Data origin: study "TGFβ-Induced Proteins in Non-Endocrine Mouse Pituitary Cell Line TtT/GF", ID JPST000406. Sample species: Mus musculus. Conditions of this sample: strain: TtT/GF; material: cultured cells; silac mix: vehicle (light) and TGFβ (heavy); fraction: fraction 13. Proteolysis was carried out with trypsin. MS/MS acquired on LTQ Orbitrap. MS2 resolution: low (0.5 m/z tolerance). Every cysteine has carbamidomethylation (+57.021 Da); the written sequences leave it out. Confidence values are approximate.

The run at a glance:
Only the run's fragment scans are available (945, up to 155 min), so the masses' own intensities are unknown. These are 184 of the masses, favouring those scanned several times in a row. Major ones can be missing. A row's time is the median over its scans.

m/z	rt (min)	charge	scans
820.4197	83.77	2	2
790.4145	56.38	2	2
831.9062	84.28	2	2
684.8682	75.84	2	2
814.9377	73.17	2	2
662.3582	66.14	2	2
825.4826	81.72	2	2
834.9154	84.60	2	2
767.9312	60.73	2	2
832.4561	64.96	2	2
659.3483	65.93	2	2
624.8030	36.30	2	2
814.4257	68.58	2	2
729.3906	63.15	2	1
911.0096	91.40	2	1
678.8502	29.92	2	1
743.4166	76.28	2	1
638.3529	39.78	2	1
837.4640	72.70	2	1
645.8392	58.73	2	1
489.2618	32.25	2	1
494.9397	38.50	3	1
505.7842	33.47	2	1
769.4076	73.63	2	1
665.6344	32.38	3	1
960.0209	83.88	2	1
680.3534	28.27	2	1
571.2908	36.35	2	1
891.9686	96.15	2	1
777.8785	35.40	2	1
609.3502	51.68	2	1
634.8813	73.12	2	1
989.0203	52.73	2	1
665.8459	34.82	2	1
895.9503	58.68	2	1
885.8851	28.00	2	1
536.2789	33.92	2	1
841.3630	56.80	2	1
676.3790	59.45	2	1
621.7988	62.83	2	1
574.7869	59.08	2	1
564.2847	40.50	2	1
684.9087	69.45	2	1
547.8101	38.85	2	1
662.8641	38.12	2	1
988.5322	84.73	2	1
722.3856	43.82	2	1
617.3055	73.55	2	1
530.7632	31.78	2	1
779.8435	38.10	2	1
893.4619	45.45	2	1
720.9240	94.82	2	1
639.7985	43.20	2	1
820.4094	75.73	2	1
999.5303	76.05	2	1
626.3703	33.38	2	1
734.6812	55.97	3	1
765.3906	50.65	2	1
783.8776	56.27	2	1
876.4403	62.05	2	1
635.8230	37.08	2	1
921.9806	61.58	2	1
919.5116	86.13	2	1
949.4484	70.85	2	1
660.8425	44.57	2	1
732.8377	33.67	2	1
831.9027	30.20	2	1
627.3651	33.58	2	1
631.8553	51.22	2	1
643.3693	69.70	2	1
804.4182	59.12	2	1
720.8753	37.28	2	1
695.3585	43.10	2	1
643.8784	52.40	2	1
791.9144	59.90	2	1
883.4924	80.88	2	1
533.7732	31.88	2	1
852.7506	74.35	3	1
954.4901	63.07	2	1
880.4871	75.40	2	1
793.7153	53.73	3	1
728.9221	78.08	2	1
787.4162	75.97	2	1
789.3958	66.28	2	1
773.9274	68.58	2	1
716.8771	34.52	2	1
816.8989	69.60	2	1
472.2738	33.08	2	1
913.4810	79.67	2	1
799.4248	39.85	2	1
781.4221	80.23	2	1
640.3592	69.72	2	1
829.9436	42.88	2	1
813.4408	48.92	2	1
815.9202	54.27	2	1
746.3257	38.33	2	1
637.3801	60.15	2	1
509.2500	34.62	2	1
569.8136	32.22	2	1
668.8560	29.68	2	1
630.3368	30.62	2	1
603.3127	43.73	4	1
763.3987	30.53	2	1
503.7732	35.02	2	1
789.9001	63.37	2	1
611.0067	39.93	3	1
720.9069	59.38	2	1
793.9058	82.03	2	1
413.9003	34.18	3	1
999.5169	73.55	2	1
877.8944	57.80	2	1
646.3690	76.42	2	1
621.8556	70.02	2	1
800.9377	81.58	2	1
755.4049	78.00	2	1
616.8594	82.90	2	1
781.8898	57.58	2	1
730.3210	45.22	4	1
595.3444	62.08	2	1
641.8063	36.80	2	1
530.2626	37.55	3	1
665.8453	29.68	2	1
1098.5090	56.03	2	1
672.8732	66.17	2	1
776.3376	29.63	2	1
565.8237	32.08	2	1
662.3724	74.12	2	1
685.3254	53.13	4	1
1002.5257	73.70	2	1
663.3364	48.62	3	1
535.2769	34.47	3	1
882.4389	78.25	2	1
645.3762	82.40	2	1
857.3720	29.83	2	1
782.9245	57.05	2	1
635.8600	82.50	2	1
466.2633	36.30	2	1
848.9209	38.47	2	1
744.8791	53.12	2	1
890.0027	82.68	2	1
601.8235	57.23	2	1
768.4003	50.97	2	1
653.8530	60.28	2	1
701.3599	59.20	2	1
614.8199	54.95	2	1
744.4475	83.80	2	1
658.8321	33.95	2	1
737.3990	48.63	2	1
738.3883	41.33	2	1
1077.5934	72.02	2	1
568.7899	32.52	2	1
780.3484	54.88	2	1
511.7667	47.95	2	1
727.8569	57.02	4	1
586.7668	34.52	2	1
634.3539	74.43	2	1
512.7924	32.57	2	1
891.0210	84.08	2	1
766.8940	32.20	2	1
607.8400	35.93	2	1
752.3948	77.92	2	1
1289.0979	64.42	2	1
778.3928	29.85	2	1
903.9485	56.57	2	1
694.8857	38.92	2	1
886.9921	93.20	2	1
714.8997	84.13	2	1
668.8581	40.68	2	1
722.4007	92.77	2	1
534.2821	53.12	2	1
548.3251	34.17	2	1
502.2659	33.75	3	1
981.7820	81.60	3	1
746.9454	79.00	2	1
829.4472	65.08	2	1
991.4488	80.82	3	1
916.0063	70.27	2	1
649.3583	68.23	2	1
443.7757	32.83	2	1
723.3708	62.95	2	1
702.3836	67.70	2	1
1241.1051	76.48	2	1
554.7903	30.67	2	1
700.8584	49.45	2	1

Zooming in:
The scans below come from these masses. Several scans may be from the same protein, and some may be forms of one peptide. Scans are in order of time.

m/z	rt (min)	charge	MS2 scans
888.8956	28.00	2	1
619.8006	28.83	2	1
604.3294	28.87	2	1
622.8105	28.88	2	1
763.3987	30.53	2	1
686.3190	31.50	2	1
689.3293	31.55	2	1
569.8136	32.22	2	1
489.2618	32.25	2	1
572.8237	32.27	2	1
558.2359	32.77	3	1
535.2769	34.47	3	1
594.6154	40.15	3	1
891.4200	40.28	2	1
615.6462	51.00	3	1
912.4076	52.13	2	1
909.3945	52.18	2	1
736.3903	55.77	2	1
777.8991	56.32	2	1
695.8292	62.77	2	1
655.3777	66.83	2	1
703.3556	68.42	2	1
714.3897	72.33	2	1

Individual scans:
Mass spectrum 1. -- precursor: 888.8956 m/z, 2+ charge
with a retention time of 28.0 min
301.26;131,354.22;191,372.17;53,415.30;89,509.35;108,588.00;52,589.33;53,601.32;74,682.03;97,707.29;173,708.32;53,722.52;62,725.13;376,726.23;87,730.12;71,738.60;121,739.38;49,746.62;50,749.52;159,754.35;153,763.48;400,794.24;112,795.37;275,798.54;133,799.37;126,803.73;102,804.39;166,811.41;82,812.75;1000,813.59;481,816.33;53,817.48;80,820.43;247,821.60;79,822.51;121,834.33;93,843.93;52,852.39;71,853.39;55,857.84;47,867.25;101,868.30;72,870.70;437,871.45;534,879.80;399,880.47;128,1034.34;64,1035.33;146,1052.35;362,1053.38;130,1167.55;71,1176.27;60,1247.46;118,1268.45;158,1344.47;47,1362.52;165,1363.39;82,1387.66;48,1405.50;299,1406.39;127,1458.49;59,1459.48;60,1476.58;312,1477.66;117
Interpreted peaks:
415.30  y3
601.32  y5
795.37  y7
1052.35  y9
1167.55  y10
1268.45  y11
1405.50  y12
1476.58  y13
820.43  y14(2+)
301.26  b2
372.17  b3
509.35  b4
725.13  b6
1176.27  b10
1247.46  b11
1362.52  b12
763.48  b13(2+)
812.75  b14(2+)
1034.34  y9-18
1035.33  y9-17
1387.66  y12-18
1458.49  y13-18
1459.48  y13-17
811.41  y14-18(2+)
354.22  b3-18
707.29  b6-18
867.25  b7-18
1344.47  b12-18
738.60  y13(2+) or y6
879.80  precursor-18(2+)
708.32  b6-18 isotope
726.23  b6 isotope
868.30  b7-18 isotope
1053.38  y9 isotope
1363.39  b12 isotope
1406.39  y12 isotope
1477.66  y13 isotope
Peptide: HYAHTDCPGHADYVK[Label:13C(6)]
How sure: near certain
Protein: Elongation factor Tu, mitochondrial (Tufm, Q8BFR5)

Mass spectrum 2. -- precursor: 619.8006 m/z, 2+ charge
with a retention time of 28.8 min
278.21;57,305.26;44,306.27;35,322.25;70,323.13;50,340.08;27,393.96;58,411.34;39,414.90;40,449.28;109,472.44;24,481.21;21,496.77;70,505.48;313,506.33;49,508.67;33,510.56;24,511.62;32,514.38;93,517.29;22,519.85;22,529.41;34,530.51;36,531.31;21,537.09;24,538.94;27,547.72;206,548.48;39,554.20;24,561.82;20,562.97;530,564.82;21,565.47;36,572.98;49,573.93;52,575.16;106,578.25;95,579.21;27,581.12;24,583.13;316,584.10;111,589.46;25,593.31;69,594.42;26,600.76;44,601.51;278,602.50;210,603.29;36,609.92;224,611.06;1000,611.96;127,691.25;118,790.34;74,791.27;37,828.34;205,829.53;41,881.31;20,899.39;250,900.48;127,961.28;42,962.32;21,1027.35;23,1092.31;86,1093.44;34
Interpreted peaks:
278.21  y2
449.28  y4
578.25  y5
691.25  y6
828.34  y7
899.39  y8
514.38  y9(2+)
562.97  y10(2+)
340.08  b3
790.34  b7
1092.31  b10
881.31  y8-18
505.48  y9-18(2+)
611.06  precursor-18(2+)
579.21  y5 isotope
791.27  b7 isotope
829.53  y7 isotope
900.48  y8 isotope
1093.44  b10 isotope
Peptide: NPQAHIEGNMK
How sure: near certain
Protein: GDP-mannose 4,6 dehydratase (Gmds, Q8K0C9)

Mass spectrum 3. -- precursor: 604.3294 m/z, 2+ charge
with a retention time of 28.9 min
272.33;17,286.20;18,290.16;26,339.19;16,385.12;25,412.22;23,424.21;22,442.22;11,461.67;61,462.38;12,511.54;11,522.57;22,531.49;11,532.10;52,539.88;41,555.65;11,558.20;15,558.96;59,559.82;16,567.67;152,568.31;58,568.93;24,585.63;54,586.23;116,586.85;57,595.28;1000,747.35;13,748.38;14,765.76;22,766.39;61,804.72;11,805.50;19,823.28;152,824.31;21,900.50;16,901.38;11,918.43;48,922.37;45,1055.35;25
Interpreted peaks:
290.16  y2
766.39  y6
823.28  y7
412.22  y7(2+)
922.37  y8
461.67  y8(2+)
539.88  y10(2+)
385.12  b4
918.43  b9
1055.35  b10
424.21  b5-18
595.28  precursor-18(2+)
824.31  y7 isotope
Peptide: EGVVGPELHHK[Label:13C(6)]
How sure: near certain
Protein: Plectin (Plec, Q9QXS1)

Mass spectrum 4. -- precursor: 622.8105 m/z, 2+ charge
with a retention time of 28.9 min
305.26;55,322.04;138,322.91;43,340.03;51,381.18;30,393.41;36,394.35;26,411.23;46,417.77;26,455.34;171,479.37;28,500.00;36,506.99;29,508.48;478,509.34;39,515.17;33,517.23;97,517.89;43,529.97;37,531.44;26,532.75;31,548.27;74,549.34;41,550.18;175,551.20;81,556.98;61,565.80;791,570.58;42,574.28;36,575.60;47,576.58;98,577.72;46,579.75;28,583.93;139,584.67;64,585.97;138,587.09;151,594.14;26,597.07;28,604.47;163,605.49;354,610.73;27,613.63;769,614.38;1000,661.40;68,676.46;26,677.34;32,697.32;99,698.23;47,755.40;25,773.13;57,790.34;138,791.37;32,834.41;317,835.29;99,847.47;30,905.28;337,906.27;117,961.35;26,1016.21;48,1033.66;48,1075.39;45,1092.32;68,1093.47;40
Compared with scan 2, this peptide measures about 6.02 Da heavier. Shared peaks include scan 2's b7 and b10. Moved by the same mass, divided by the ion's charge: scan 2's y4 to 455.34, y6 to 697.32, y7 to 834.41, y8 to 905.28, y9(2+) to 517.23.
Interpreted peaks:
455.34  y4
697.32  y6
834.41  y7
905.28  y8
517.23  y9(2+)
565.80  y10(2+)
411.23  b4
548.27  b5
661.40  b6
790.34  b7
847.47  b8
961.35  b9
1092.32  b10
381.18  y3-17
508.48  y9-18(2+)
322.04  b3-18
1075.39  b10-17
613.63  precursor-18(2+)
698.23  y6 isotope
791.37  b7 isotope
835.29  y7 isotope
906.27  y8 isotope
1093.47  b10 isotope
Peptide: NPQAHIEGNMK[Label:13C(6)]
How sure: near certain
Protein: GDP-mannose 4,6 dehydratase (Gmds, Q8K0C9)

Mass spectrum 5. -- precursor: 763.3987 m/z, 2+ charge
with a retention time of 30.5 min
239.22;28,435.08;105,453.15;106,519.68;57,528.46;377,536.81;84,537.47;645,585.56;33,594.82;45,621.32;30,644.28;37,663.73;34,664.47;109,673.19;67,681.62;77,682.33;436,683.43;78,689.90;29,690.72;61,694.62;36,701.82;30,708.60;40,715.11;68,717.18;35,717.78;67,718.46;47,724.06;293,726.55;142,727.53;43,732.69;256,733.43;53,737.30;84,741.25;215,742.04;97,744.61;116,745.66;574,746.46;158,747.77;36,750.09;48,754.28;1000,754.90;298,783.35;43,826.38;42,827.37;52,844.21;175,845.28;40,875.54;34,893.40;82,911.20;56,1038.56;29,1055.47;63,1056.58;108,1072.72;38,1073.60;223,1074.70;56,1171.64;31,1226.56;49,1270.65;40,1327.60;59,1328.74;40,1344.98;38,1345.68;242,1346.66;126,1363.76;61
Interpreted peaks:
682.33  y6
1073.60  y9
537.47  y9(2+)
594.82  y10(2+)
239.22  b2
453.15  b4
1345.68  b12
1055.47  y9-18
1056.58  y9-17
1171.64  y10-17
1270.65  y11-17
435.08  b4-18
1327.60  b12-18
528.46  y4 or y9-18(2+)
754.28  precursor-18(2+)
683.43  y6 isotope
1074.70  y9 isotope
1346.66  b12 isotope
Peptide: HTVDQTR[Label:13C(6)]PGAFER[Label:13C(6)]
How sure: near certain
Protein: Prolow-density lipoprotein receptor-related protein 1 (Lrp1, Q91ZX7)

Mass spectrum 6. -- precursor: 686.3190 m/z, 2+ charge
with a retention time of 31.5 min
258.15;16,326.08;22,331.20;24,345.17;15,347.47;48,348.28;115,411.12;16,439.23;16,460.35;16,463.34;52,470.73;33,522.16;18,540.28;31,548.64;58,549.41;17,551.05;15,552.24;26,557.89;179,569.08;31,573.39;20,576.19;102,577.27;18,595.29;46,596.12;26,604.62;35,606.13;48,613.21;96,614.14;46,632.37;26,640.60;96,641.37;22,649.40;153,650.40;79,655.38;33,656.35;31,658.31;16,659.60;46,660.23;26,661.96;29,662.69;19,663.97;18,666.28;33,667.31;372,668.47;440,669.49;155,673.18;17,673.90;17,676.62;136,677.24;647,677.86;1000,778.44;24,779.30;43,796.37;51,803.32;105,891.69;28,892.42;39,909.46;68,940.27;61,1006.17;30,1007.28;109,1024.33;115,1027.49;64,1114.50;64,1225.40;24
Interpreted peaks:
348.28  y3
463.34  y4
576.19  y5
803.32  y7
470.73  y8(2+)
1027.49  y9
1114.50  y10
557.89  y10(2+)
569.08  b5
796.37  b7
909.46  b8
1024.33  b9
1225.40  b11
613.21  b11(2+)
331.20  y3-17
666.28  b6-17
778.44  b7-18
779.30  b7-17
892.42  b8-17
1007.28  b9-17
677.24  precursor-18(2+)
577.27  y5 isotope
Peptide: CPSSHNILDNSK
How sure: near certain
Protein: 7-methylguanosine phosphate-specific 5'-nucleotidase (Nt5c3b, Q3UFY7)

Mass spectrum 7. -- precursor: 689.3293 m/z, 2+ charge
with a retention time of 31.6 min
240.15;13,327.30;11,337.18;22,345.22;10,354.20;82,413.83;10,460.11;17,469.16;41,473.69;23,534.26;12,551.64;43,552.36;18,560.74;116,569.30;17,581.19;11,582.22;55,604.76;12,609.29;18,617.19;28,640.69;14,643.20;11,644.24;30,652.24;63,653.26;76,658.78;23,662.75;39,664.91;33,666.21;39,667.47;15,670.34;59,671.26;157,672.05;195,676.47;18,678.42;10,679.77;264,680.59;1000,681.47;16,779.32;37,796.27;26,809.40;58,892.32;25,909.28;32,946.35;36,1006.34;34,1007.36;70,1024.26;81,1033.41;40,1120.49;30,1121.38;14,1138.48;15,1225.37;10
Relative to scan 6, this peptide measures about 6.02 Da heavier. The peaks in common include that scan's b7, b8 and b9. Shifted by that mass, divided by the ion's charge: that scan's y3 to 354.20, y4 to 469.16, y5 to 582.22, y7 to 809.40, y8(2+) to 473.69.
Interpreted peaks:
354.20  y3
469.16  y4
582.22  y5
809.40  y7
946.35  y8
473.69  y8(2+)
1033.41  y9
1120.49  y10
560.74  y10(2+)
796.27  b7
909.28  b8
1024.26  b9
337.18  y3-17
666.21  b6-17
779.32  b7-17
892.32  b8-17
1006.34  b9-18
1007.36  b9-17
680.59  precursor-18(2+)
Peptide: CPSSHNILDNSK[Label:13C(6)]
How sure: near certain
Protein: 7-methylguanosine phosphate-specific 5'-nucleotidase (Nt5c3b, Q3UFY7)

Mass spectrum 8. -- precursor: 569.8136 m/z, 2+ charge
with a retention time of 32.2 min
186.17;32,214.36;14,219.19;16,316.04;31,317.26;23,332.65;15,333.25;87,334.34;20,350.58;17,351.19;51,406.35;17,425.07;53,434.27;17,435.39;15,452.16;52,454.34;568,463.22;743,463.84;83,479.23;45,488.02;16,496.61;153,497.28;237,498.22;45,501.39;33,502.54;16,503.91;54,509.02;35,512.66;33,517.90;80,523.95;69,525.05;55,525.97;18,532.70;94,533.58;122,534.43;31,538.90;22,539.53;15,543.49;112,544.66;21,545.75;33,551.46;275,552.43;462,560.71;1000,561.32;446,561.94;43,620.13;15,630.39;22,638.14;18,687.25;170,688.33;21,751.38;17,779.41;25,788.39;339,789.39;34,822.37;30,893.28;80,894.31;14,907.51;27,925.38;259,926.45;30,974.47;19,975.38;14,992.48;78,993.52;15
Interpreted peaks:
501.39  y5
630.39  y6
687.25  y7
788.39  y8
925.38  y9
463.22  y9(2+)
351.19  b3
452.16  b4
509.02  b5
822.37  b8
893.28  b9
992.48  b10
496.61  b10(2+)
907.51  y9-18
454.34  y9-18(2+)
333.25  b3-18
186.17  a2
560.71  precursor-18(2+)
688.33  y7 isotope
789.39  y8 isotope
894.31  b9 isotope
926.45  y9 isotope
993.52  b10 isotope
Peptide: NVHTGELAAVK
How sure: near certain
Protein: Mitogen-activated protein kinase kinase kinase kinase 5 (Map4k5, Q8BPM2)

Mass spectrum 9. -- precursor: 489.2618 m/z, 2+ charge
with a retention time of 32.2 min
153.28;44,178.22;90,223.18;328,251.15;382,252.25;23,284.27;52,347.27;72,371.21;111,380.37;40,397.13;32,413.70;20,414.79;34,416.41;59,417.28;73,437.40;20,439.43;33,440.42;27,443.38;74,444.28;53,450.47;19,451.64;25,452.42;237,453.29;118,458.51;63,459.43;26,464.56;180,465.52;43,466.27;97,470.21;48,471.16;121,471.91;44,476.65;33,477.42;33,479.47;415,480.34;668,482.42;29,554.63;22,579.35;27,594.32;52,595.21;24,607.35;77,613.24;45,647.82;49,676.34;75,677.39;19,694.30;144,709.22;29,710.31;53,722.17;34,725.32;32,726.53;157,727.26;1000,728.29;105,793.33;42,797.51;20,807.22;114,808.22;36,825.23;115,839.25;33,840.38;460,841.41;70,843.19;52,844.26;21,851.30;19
Interpreted peaks:
284.27  y2
371.21  y3
613.24  y5
727.26  y6
840.38  y7
251.15  b2
607.35  b5
694.30  b6
825.23  b7
466.27  y4-18
709.22  y6-18
710.31  y6-17
676.34  b6-18
807.22  b7-18
223.18  a2
480.34  precursor-18(2+)
728.29  y6 isotope
808.22  b7-18 isotope
841.41  y7 isotope
Peptide: HINELSMK[Label:13C(6)]
How sure: near certain
Protein: TBC1 domain family member 15 (Tbc1d15, Q9CXF4)

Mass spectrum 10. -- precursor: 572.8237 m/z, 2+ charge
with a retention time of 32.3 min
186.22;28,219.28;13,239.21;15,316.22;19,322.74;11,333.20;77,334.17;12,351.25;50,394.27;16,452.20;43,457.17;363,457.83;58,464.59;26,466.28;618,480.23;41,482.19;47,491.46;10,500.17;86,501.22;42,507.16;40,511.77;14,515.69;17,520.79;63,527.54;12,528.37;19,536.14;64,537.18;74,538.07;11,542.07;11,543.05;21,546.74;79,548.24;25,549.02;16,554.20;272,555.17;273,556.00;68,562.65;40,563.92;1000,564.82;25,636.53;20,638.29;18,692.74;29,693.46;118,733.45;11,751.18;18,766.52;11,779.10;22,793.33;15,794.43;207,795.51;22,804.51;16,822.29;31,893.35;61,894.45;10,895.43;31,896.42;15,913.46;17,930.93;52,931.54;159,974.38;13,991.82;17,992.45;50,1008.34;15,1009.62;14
Against scan 8, this peptide measures about 6.02 Da heavier. Recurring here: that scan's b3, b4, b8, b9 and b10. Shifted by that mass, divided by the ion's charge: scan 8's y7 to 693.46, y8 to 794.43, y9 to 931.54, y9(2+) to 466.28.
Interpreted peaks:
693.46  y7
794.43  y8
931.54  y9
466.28  y9(2+)
351.25  b3
452.20  b4
822.29  b8
893.35  b9
992.45  b10
457.17  y9-18(2+)
333.20  b3-18
186.22  a2
563.92  precursor-18(2+)
795.51  y8 isotope
894.45  b9 isotope
Peptide: NVHTGELAAVK[Label:13C(6)]
How sure: near certain
Protein: Mitogen-activated protein kinase kinase kinase kinase 5 (Map4k5, Q8BPM2)

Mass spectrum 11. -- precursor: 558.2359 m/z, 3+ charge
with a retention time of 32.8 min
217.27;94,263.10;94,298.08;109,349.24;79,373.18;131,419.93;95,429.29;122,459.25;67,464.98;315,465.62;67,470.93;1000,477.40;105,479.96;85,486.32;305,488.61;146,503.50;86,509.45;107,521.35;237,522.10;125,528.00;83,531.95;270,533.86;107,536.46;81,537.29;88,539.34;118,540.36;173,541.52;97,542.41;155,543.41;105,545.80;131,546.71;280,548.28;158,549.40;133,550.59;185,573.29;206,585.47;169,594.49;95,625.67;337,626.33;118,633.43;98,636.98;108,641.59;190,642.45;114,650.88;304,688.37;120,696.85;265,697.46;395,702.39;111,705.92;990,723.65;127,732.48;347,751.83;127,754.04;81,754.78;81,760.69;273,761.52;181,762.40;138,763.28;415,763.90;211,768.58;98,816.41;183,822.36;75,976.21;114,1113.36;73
Interpreted peaks:
373.18  y3
486.32  y4
573.29  y5
702.39  y6
816.41  y7
1113.36  y9
625.67  y10(2+)
705.92  y11(2+)
470.93  y11(3+)
763.28  y12(2+)
263.10  b2
349.24  b5(2+)
429.29  b6(2+)
550.59  b8(2+)
594.49  b9(2+)
650.88  b10(2+)
732.48  b11(2+)
760.69  b12(2+)
751.83  b12-18(2+)
488.61  y8(2+) or b11(3+)
Peptide: FDCHHCNESLYGK[Label:13C(6)]
How sure: near certain
Protein: Four and a half LIM domains protein 2 (Fhl2, O70433)

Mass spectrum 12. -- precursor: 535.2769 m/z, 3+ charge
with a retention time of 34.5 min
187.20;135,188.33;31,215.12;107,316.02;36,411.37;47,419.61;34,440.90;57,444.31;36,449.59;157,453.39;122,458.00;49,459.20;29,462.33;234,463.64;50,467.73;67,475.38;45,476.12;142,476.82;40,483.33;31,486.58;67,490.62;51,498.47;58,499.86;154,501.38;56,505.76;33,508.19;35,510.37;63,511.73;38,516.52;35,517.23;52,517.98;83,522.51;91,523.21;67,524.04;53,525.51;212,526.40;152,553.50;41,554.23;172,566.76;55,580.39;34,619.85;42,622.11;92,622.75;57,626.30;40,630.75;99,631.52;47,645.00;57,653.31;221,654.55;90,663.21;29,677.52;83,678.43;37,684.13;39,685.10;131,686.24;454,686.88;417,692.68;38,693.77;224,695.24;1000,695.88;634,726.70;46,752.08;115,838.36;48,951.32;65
Interpreted peaks:
453.39  y3
554.23  y4
653.31  y5
440.90  y7(2+)
498.47  y8(2+)
566.76  y9(2+)
630.75  y10(2+)
695.24  y11(2+)
752.08  y12(2+)
215.12  b2
838.36  b7
419.61  b7(2+)
951.32  b8
476.12  b8(2+)
645.00  b11(2+)
686.24  y11-18(2+)
187.20  a2
Peptide: TLEQHDNIVTHYK[Label:13C(6)]
How sure: near certain
Protein: General vesicular transport factor p115 (Uso1, Q9Z1Z0)

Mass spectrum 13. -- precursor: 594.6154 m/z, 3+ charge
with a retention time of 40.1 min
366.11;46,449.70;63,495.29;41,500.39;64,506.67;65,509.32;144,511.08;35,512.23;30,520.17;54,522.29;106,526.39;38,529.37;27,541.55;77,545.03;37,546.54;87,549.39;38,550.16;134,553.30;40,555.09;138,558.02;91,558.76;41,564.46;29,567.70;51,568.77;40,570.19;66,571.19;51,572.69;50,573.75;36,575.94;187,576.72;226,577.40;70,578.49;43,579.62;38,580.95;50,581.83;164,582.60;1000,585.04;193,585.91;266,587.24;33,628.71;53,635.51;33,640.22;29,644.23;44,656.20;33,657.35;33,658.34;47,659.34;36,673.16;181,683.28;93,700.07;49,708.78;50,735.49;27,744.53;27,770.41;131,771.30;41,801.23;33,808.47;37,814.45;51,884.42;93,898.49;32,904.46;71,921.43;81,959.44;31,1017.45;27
Interpreted peaks:
366.11  y3
495.29  y4
582.60  y5
683.28  y6
884.42  y8
555.09  y10(2+)
526.39  b5
673.16  b6
898.49  b8
550.16  b10(2+)
770.41  y7 or b7
Peptide: SHLGMFPQNSTSEANR[Label:13C(6)]
How sure: near certain
Protein: Peptidyl-tRNA hydrolase 2, mitochondrial (Ptrh2, Q8R2Y8)

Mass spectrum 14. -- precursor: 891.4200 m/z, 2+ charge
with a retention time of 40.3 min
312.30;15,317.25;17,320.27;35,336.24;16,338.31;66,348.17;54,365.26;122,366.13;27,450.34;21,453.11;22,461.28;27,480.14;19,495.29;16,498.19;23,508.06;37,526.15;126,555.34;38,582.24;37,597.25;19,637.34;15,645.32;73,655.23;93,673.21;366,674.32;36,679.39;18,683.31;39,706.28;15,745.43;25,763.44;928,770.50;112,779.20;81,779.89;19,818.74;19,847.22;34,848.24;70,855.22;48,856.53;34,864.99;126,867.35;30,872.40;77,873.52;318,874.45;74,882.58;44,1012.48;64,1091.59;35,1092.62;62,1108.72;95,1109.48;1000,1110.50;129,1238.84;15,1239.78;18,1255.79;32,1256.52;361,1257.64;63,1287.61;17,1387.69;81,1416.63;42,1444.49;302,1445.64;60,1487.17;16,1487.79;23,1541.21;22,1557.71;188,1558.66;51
The same neutral mass as scan 13, at another charge and at about the same time. Recurring here: that scan's b5, b6, y4, y5, y6 and y10(2+).
Interpreted peaks:
495.29  y4
582.24  y5
683.31  y6
1109.48  y10
555.34  y10(2+)
1256.52  y11
1387.69  y12
1444.49  y13
1557.71  y14
779.20  y14(2+)
338.31  b3
526.15  b5
673.21  b6
1287.61  b12
1416.63  b13
1487.79  b14
348.17  y3-18
867.35  y8-17
1091.59  y10-18
1092.62  y10-17
320.27  b3-18
508.06  b5-18
655.23  b6-18
645.32  a6
770.50  y7 or b7
882.58  precursor-18(2+)
674.32  b6 isotope
1110.50  y10 isotope
1257.64  y11 isotope
1445.64  y13 isotope
1558.66  y14 isotope
Peptide: SHLGMFPQNSTSEANR[Label:13C(6)]
How sure: near certain
Protein: Peptidyl-tRNA hydrolase 2, mitochondrial (Ptrh2, Q8R2Y8)

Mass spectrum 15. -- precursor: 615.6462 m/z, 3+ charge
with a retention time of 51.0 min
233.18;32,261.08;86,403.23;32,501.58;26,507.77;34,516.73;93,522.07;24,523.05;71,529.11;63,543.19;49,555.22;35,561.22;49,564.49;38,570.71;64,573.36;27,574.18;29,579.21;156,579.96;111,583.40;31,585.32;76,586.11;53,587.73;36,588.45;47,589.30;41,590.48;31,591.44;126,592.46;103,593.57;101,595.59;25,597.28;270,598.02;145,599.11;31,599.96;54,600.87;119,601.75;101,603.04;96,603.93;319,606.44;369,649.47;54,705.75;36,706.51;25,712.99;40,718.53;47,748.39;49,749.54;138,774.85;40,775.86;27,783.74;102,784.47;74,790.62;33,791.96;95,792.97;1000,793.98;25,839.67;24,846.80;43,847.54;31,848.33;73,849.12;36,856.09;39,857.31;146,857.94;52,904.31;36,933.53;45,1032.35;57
Interpreted peaks:
403.23  y3
718.53  y6
933.53  y8
649.47  y11(2+)
749.54  y13(2+)
792.97  y14(2+)
857.31  y15(2+)
261.08  b2
564.49  b10(2+)
233.18  a2
Peptide: MESSINHISQTVDIHK[Label:13C(6)]
How sure: near certain
Protein: Abl interactor 1 (Abi1, Q8CBW3) (or a close relative)

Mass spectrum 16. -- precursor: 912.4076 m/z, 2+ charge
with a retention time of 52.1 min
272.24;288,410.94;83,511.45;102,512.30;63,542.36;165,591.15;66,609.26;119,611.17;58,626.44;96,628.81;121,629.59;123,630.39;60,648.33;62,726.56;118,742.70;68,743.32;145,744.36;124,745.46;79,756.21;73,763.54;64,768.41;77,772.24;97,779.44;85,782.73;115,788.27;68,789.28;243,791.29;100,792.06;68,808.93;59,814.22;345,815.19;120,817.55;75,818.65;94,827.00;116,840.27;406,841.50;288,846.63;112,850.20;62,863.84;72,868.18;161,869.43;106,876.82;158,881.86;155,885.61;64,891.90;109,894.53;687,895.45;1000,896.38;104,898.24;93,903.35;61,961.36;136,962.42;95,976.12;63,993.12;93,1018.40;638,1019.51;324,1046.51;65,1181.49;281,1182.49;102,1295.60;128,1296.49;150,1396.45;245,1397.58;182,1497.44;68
Interpreted peaks:
542.36  y4
743.32  y6
814.22  y7
961.36  y8
1018.40  y9
1181.49  y10
591.15  y10(2+)
1295.60  y11
648.33  y11(2+)
1396.45  y12
791.29  y14(2+)
827.00  y15(2+)
611.17  y5-18
410.94  b5-17
788.27  b8-18
789.28  b8-17
1497.44  b15-17
903.35  precursor-18(2+)
815.19  y7 isotope
962.42  y8 isotope
1019.51  y9 isotope
1182.49  y10 isotope
1397.58  y12 isotope
Peptide: GNAGQTNYGFANSTMER[Label:13C(6)]
How sure: near certain
Protein: Fatty acid synthase (Fasn, P19096)

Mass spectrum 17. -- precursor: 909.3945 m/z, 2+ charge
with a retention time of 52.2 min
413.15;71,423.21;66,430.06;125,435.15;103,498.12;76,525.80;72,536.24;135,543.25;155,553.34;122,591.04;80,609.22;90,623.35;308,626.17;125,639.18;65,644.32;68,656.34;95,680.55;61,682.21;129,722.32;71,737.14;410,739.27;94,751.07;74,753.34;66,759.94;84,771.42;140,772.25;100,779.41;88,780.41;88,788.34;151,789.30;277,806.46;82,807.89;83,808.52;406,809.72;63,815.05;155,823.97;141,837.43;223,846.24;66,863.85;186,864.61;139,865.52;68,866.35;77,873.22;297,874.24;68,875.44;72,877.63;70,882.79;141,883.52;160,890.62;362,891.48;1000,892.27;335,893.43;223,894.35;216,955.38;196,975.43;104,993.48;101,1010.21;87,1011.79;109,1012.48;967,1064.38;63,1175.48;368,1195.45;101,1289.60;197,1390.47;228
Relative to scan 16, this peptide measures about 6.03 Da lighter. Moved by the same mass: scan 16's y4 to 536.24, y6 to 737.14, y7 to 808.52, y8 to 955.38, y9 to 1012.48.
Interpreted peaks:
435.15  y3
536.24  y4
623.35  y5
737.14  y6
808.52  y7
955.38  y8
1012.48  y9
1175.48  y10
1289.60  y11
1390.47  y12
759.94  y13(2+)
823.97  y15(2+)
806.46  b8
1195.45  b12
751.07  y13-18(2+)
626.17  b7-17
789.30  b8-17
846.24  b9-17
993.48  b10-17
1064.38  b11-17
788.34  b8-18 or y14(2+)
809.72  y7 isotope
Peptide: GNAGQTNYGFANSTMER
How sure: near certain
Protein: Fatty acid synthase (Fasn, P19096)

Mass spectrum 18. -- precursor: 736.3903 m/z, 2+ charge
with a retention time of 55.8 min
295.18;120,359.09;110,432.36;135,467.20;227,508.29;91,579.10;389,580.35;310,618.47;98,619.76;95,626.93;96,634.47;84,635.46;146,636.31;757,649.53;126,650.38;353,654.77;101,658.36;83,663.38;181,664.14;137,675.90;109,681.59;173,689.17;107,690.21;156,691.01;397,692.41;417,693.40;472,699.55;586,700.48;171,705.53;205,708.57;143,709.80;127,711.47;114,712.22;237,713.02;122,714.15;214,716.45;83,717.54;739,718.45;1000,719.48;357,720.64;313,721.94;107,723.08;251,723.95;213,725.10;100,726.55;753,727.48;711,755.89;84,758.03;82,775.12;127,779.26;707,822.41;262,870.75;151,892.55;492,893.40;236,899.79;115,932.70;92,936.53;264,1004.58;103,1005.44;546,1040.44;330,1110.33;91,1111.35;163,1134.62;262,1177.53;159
Interpreted peaks:
295.18  y2
432.36  y3
579.10  y4
650.38  y5
779.26  y6
892.55  y7
1005.44  y8
1134.62  y9
636.31  y10(2+)
467.20  b4
693.40  b6
822.41  b7
1040.44  b9
1177.53  b10
Peptide: LSHELLEAFHNR[Label:13C(6)]
How sure: near certain
Protein: Small ribosomal subunit protein uS7m (Mrps7, Q80X85)

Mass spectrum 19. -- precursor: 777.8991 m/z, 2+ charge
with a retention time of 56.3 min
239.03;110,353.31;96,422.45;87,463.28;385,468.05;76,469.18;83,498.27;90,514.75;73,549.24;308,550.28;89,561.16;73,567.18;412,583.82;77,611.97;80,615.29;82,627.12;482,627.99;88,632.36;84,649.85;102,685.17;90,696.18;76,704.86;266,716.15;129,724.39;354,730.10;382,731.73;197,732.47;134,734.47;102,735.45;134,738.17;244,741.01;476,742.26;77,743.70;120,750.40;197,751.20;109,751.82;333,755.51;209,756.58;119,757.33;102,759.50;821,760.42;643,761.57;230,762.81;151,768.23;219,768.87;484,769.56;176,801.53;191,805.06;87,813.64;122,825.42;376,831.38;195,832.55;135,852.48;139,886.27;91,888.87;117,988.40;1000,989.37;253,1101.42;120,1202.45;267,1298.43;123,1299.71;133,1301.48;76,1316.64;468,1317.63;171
Interpreted peaks:
498.27  y4
627.12  y5
724.39  y6
825.42  y7
988.40  y8
1101.42  y9
1202.45  y10
1316.64  y11
239.03  b2
353.31  b3
567.18  b5
730.10  b6
831.38  b7
1301.48  b11
549.24  b5-18
768.87  precursor-18(2+)
627.99  y5 isotope
832.55  b7 isotope
989.37  y8 isotope
1317.63  y11 isotope
Peptide: THNTLYTPEMLTK[Label:13C(6)]
How sure: near certain
Protein: Exportin-5 (Xpo5, Q924C1)

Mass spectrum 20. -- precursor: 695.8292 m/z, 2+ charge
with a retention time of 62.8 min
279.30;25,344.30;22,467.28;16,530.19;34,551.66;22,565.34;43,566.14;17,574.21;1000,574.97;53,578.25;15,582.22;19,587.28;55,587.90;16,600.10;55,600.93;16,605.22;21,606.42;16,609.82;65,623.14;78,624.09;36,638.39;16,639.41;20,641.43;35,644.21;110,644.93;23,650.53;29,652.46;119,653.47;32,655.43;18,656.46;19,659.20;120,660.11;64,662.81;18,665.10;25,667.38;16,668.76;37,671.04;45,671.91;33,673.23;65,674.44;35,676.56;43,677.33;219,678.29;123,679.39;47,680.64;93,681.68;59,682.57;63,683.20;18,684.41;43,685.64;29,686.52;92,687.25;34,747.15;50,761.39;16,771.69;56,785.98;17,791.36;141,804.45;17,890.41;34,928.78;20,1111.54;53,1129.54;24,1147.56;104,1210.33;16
Interpreted peaks:
344.30  y2
530.19  y4
587.28  y5
644.21  y6
791.36  y7
890.41  y8
1147.56  y10
574.21  y10(2+)
609.82  y11(2+)
600.10  b6
747.15  b7
1129.54  y10-18
686.52  precursor-18(2+)
600.93  b6 isotope
Peptide: DGAPCVFGGSVYR[Label:13C(6)]
How sure: near certain
Protein: CCN family member 2 (Ccn2, P29268)

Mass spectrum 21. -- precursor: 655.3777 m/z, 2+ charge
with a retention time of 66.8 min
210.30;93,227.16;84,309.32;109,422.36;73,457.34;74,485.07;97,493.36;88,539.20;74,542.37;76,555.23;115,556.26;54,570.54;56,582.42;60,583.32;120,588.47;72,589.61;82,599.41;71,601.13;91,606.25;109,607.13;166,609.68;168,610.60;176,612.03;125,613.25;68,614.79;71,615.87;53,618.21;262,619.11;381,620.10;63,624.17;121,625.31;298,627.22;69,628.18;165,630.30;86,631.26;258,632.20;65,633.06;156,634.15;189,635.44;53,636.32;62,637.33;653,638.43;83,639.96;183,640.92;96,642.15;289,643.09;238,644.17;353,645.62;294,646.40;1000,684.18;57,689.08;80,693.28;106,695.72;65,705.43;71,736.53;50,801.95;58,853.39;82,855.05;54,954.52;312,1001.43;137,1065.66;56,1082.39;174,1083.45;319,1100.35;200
Interpreted peaks:
210.30  y2
309.32  y3
422.36  y4
493.36  y5
606.25  y6
693.28  y7
853.39  y8
954.52  y9
1083.45  y10
542.37  y10(2+)
227.16  b2
457.34  b4
1001.43  b9
1100.35  b10
1065.66  y10-18
1082.39  b10-18
646.40  precursor-18(2+)
Peptide: LLETCSIALVGK[Label:13C(6)]
How sure: near certain
Protein: CTP synthase 1 (Ctps1, P70698)

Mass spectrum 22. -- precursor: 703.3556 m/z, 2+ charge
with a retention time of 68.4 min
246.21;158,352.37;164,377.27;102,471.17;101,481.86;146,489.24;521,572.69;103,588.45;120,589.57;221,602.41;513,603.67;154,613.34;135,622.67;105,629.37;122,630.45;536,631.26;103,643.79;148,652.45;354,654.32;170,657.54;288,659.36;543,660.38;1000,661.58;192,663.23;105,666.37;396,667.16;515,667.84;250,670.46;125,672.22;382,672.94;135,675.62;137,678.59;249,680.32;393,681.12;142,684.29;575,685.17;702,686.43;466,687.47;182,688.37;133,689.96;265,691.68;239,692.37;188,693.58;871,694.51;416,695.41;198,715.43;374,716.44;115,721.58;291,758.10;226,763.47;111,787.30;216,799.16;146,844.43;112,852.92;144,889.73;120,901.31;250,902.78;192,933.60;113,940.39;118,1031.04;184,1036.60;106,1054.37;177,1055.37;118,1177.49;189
Interpreted peaks:
352.37  y3
489.24  y4
602.41  y5
715.43  y6
1177.49  y9
589.57  y9(2+)
1054.37  b8
471.17  y4-18
787.30  b6-17
1036.60  b8-18
716.44  y6 isotope
1055.37  b8 isotope
Peptide: NNFEWILHGNR[Label:13C(6)]
How sure: near certain
Protein: Zinc finger CCCH-type antiviral protein 1 (Zc3hav1, Q3UPF5)

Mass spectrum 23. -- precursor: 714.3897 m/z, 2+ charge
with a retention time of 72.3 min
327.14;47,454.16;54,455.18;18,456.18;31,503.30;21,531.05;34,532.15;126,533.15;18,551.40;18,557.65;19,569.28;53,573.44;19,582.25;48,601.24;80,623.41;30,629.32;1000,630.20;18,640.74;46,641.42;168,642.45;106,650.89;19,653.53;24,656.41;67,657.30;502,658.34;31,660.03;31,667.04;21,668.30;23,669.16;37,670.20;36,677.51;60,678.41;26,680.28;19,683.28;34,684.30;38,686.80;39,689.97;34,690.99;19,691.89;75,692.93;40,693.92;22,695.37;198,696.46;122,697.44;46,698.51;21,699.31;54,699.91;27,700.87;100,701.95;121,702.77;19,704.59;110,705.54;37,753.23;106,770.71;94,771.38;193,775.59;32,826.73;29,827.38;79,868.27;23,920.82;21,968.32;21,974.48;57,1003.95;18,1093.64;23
Interpreted peaks:
503.30  y5
657.30  y7
827.38  y9
974.48  y10
629.32  y13(2+)
454.16  b5
601.24  b6
771.38  b8
1093.64  b12
753.23  b8-18
455.18  b5 isotope
Peptide: GLPGEFGLPGPAGPR[Label:13C(6)]
How sure: near certain
Protein: Collagen alpha-2(I) chain (Col1a2, Q01149)

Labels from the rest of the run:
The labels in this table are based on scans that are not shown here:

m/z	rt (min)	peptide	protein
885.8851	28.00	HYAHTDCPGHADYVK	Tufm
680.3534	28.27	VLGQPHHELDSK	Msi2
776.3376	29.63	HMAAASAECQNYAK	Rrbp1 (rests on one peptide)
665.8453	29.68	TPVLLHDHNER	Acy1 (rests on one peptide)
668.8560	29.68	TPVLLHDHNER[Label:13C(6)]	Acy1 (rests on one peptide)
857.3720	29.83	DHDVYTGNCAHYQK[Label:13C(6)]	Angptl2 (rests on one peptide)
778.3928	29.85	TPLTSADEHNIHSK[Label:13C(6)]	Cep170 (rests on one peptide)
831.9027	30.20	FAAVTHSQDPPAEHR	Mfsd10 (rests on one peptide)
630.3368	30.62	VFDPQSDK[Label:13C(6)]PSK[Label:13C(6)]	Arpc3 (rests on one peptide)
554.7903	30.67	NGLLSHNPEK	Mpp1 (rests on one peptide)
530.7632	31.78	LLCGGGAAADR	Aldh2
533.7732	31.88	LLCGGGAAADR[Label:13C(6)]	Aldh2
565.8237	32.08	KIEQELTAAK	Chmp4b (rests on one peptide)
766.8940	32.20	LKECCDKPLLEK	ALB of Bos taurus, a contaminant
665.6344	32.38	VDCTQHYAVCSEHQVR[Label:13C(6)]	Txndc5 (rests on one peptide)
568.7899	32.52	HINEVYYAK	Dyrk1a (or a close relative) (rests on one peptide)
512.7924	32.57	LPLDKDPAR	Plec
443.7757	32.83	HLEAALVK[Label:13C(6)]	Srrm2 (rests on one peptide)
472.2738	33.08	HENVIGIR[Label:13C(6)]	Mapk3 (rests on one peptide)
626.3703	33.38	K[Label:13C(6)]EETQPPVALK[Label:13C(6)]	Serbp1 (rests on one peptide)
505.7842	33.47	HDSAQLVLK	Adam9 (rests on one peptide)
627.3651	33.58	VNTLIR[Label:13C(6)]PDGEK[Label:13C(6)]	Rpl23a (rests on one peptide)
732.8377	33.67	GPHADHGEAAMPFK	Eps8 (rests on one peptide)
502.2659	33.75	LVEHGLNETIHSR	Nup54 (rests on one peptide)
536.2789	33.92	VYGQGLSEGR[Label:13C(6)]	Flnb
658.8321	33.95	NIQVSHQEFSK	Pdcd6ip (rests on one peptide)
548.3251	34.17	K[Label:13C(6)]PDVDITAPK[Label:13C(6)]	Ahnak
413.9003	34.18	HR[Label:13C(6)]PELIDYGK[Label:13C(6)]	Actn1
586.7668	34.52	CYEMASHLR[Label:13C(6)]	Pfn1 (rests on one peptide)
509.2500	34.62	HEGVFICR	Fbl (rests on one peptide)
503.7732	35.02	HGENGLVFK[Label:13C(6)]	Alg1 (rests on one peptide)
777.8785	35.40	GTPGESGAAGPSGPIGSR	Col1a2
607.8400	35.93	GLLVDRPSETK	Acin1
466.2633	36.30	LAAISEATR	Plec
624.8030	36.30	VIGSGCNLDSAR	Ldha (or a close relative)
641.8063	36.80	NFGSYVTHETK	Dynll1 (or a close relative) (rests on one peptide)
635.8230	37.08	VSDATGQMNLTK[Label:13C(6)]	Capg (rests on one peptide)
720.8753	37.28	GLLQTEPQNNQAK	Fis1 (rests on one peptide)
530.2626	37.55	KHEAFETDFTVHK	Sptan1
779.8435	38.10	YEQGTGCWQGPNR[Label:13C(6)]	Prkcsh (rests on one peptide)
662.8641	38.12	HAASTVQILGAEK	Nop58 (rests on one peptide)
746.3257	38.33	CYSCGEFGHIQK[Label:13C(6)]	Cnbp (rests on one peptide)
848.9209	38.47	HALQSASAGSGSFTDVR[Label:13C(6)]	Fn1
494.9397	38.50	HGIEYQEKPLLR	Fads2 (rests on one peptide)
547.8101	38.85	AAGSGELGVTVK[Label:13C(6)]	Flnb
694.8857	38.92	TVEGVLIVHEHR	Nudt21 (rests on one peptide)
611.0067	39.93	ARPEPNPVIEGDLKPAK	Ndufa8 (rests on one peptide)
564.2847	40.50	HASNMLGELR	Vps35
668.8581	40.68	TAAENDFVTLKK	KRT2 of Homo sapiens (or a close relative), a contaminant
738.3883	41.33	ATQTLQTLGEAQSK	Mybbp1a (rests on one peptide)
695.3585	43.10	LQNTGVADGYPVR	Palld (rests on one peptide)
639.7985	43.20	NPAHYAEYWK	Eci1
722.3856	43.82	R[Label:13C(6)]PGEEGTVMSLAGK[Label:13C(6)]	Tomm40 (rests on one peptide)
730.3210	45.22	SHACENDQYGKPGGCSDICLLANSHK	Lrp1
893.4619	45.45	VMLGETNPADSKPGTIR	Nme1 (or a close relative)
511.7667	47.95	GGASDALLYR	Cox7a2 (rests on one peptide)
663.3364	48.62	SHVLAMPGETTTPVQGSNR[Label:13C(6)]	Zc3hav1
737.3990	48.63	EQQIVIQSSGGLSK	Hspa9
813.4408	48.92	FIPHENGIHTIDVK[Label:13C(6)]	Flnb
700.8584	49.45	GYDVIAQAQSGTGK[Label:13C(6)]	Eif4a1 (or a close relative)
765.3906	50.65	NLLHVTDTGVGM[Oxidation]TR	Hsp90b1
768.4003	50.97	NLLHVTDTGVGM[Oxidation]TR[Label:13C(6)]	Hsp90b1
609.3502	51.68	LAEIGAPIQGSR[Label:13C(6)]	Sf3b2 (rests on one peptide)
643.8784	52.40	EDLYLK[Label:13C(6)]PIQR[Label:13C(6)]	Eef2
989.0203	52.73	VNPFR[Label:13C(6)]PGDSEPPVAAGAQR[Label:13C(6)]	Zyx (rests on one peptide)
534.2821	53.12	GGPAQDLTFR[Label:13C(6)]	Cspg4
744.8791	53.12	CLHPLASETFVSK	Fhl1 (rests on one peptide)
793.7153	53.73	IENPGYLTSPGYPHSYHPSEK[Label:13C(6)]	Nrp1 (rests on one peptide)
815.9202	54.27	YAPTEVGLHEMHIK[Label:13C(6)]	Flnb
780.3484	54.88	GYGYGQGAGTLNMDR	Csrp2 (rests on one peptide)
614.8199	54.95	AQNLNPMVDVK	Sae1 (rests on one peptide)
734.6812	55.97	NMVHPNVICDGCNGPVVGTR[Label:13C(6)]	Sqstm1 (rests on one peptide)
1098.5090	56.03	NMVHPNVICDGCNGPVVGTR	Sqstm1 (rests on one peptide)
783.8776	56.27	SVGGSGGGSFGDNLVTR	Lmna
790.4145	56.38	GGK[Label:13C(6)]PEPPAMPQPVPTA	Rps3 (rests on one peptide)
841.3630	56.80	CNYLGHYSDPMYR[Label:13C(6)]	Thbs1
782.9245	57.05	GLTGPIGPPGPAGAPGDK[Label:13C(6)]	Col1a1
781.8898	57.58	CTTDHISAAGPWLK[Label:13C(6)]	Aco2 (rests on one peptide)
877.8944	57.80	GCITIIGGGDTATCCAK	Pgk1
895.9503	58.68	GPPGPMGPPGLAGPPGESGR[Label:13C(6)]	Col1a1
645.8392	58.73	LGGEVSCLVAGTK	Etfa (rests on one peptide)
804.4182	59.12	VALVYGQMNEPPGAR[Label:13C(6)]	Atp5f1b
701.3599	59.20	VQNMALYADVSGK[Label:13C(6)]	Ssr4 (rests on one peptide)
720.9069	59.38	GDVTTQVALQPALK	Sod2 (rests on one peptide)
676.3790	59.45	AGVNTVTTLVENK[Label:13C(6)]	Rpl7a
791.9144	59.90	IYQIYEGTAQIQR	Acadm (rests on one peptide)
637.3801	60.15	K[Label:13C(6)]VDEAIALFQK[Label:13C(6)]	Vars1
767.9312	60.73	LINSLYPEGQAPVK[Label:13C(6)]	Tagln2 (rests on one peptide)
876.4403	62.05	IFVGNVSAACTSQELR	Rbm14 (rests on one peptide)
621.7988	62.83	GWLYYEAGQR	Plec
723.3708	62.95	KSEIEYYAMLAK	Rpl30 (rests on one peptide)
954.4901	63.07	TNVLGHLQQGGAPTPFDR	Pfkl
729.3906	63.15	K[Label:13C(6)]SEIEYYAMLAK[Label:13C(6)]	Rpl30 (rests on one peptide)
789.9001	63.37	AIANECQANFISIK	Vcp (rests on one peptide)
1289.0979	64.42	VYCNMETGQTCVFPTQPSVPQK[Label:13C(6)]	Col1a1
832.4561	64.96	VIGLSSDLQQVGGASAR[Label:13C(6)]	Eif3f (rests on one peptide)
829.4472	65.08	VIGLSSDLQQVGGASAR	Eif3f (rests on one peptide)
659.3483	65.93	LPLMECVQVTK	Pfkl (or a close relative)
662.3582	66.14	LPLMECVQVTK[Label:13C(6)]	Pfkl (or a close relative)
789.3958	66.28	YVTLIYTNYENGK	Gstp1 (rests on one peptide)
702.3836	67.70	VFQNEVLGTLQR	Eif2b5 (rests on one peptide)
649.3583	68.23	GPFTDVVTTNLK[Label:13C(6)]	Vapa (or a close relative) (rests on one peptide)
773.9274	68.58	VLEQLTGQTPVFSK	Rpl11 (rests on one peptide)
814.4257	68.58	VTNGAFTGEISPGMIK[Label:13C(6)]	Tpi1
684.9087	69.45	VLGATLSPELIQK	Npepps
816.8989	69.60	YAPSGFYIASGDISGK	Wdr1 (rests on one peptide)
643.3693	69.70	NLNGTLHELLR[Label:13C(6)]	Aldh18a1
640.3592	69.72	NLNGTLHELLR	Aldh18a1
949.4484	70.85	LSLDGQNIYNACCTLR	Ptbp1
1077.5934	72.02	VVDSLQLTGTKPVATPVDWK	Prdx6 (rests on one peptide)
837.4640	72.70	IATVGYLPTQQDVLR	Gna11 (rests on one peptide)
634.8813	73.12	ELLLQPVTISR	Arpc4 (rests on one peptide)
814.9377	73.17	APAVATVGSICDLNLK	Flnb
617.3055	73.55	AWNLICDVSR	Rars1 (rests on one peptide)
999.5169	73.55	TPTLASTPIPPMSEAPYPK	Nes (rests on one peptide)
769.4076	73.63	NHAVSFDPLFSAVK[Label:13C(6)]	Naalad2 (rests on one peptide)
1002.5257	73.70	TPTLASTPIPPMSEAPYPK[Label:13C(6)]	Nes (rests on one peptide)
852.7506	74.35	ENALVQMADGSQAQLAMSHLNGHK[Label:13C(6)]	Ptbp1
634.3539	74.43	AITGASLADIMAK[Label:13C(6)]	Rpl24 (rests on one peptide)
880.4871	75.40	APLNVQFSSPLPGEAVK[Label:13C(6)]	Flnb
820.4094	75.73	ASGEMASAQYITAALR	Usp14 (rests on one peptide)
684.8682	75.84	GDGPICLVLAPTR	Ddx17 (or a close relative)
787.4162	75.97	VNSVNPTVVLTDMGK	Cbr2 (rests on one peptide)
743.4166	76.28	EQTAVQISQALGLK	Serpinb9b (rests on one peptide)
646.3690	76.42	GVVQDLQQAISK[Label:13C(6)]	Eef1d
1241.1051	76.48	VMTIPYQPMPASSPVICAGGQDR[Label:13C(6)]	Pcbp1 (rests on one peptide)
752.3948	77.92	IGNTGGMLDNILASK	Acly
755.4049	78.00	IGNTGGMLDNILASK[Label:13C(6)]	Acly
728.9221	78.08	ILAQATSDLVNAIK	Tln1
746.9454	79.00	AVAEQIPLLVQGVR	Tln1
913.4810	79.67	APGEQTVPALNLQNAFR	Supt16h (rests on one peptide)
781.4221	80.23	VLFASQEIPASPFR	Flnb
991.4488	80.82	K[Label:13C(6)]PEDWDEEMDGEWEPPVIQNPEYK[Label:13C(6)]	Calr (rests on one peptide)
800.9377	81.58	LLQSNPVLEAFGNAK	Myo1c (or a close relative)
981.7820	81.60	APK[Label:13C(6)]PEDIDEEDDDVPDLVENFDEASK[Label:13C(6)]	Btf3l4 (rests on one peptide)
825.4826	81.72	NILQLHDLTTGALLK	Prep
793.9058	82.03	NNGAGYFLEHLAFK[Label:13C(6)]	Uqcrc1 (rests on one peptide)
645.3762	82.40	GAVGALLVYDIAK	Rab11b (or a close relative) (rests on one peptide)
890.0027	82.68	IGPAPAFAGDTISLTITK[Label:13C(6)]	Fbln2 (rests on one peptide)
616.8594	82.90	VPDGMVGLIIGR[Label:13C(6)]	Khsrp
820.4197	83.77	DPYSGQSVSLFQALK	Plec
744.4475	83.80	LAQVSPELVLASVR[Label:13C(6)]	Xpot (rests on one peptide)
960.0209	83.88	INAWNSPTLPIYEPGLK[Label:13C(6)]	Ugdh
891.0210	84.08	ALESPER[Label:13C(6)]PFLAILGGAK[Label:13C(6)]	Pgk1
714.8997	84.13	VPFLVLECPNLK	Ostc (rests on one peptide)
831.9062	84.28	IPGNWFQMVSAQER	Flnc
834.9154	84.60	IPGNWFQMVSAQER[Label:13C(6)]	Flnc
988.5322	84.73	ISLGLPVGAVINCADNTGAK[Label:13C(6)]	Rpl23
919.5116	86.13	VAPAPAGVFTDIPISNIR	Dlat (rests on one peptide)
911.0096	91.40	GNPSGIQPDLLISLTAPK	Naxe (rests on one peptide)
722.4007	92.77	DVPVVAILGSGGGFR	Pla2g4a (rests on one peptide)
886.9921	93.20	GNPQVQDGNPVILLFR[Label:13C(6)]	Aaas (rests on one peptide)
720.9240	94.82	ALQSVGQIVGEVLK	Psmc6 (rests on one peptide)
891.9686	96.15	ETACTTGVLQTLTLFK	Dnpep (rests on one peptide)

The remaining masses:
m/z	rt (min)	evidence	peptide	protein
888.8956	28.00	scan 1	HYAHTDCPGHADYVK[Label:13C(6)]	Tufm
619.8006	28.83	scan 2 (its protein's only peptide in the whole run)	NPQAHIEGNMK	Gmds (rests on one peptide)
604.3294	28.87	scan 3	EGVVGPELHHK[Label:13C(6)]	Plec
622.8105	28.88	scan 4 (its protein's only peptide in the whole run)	NPQAHIEGNMK[Label:13C(6)]	Gmds (rests on one peptide)
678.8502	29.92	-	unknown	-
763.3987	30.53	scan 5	HTVDQTR[Label:13C(6)]PGAFER[Label:13C(6)]	Lrp1
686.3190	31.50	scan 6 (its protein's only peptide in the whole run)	CPSSHNILDNSK	Nt5c3b (rests on one peptide)
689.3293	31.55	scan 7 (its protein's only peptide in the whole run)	CPSSHNILDNSK[Label:13C(6)]	Nt5c3b (rests on one peptide)
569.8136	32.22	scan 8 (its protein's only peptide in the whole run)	NVHTGELAAVK	Map4k5 (rests on one peptide)
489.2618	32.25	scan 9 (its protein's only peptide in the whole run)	HINELSMK[Label:13C(6)]	Tbc1d15 (rests on one peptide)
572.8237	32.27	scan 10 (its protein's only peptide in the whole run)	NVHTGELAAVK[Label:13C(6)]	Map4k5 (rests on one peptide)
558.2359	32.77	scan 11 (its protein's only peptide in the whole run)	FDCHHCNESLYGK[Label:13C(6)]	Fhl2 (rests on one peptide)
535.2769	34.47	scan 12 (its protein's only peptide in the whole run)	TLEQHDNIVTHYK[Label:13C(6)]	Uso1 (rests on one peptide)
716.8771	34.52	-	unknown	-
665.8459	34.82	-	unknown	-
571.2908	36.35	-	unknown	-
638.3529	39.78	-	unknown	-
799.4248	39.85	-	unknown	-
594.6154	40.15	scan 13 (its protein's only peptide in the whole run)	SHLGMFPQNSTSEANR[Label:13C(6)]	Ptrh2 (rests on one peptide)
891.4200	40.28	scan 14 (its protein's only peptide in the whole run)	SHLGMFPQNSTSEANR[Label:13C(6)]	Ptrh2 (rests on one peptide)
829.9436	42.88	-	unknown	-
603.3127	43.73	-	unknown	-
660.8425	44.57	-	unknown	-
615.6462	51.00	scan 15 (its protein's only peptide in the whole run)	MESSINHISQTVDIHK[Label:13C(6)]	Abi1 (or a close relative) (rests on one peptide)
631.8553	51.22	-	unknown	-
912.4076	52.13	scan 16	GNAGQTNYGFANSTMER[Label:13C(6)]	Fasn
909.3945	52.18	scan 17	GNAGQTNYGFANSTMER	Fasn
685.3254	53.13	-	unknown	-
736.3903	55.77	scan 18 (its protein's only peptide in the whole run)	LSHELLEAFHNR[Label:13C(6)]	Mrps7 (rests on one peptide)
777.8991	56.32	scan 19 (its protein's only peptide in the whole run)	THNTLYTPEMLTK[Label:13C(6)]	Xpo5 (rests on one peptide)
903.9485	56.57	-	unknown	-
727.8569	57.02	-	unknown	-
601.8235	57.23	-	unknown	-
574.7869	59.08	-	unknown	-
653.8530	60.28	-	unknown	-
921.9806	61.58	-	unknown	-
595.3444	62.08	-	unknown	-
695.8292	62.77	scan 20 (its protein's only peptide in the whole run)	DGAPCVFGGSVYR[Label:13C(6)]	Ccn2 (rests on one peptide)
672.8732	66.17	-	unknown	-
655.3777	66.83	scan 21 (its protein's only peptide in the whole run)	LLETCSIALVGK[Label:13C(6)]	Ctps1 (rests on one peptide)
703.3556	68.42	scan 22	NNFEWILHGNR[Label:13C(6)]	Zc3hav1
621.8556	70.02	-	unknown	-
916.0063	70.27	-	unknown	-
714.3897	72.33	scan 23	GLPGEFGLPGPAGPR[Label:13C(6)]	Col1a2
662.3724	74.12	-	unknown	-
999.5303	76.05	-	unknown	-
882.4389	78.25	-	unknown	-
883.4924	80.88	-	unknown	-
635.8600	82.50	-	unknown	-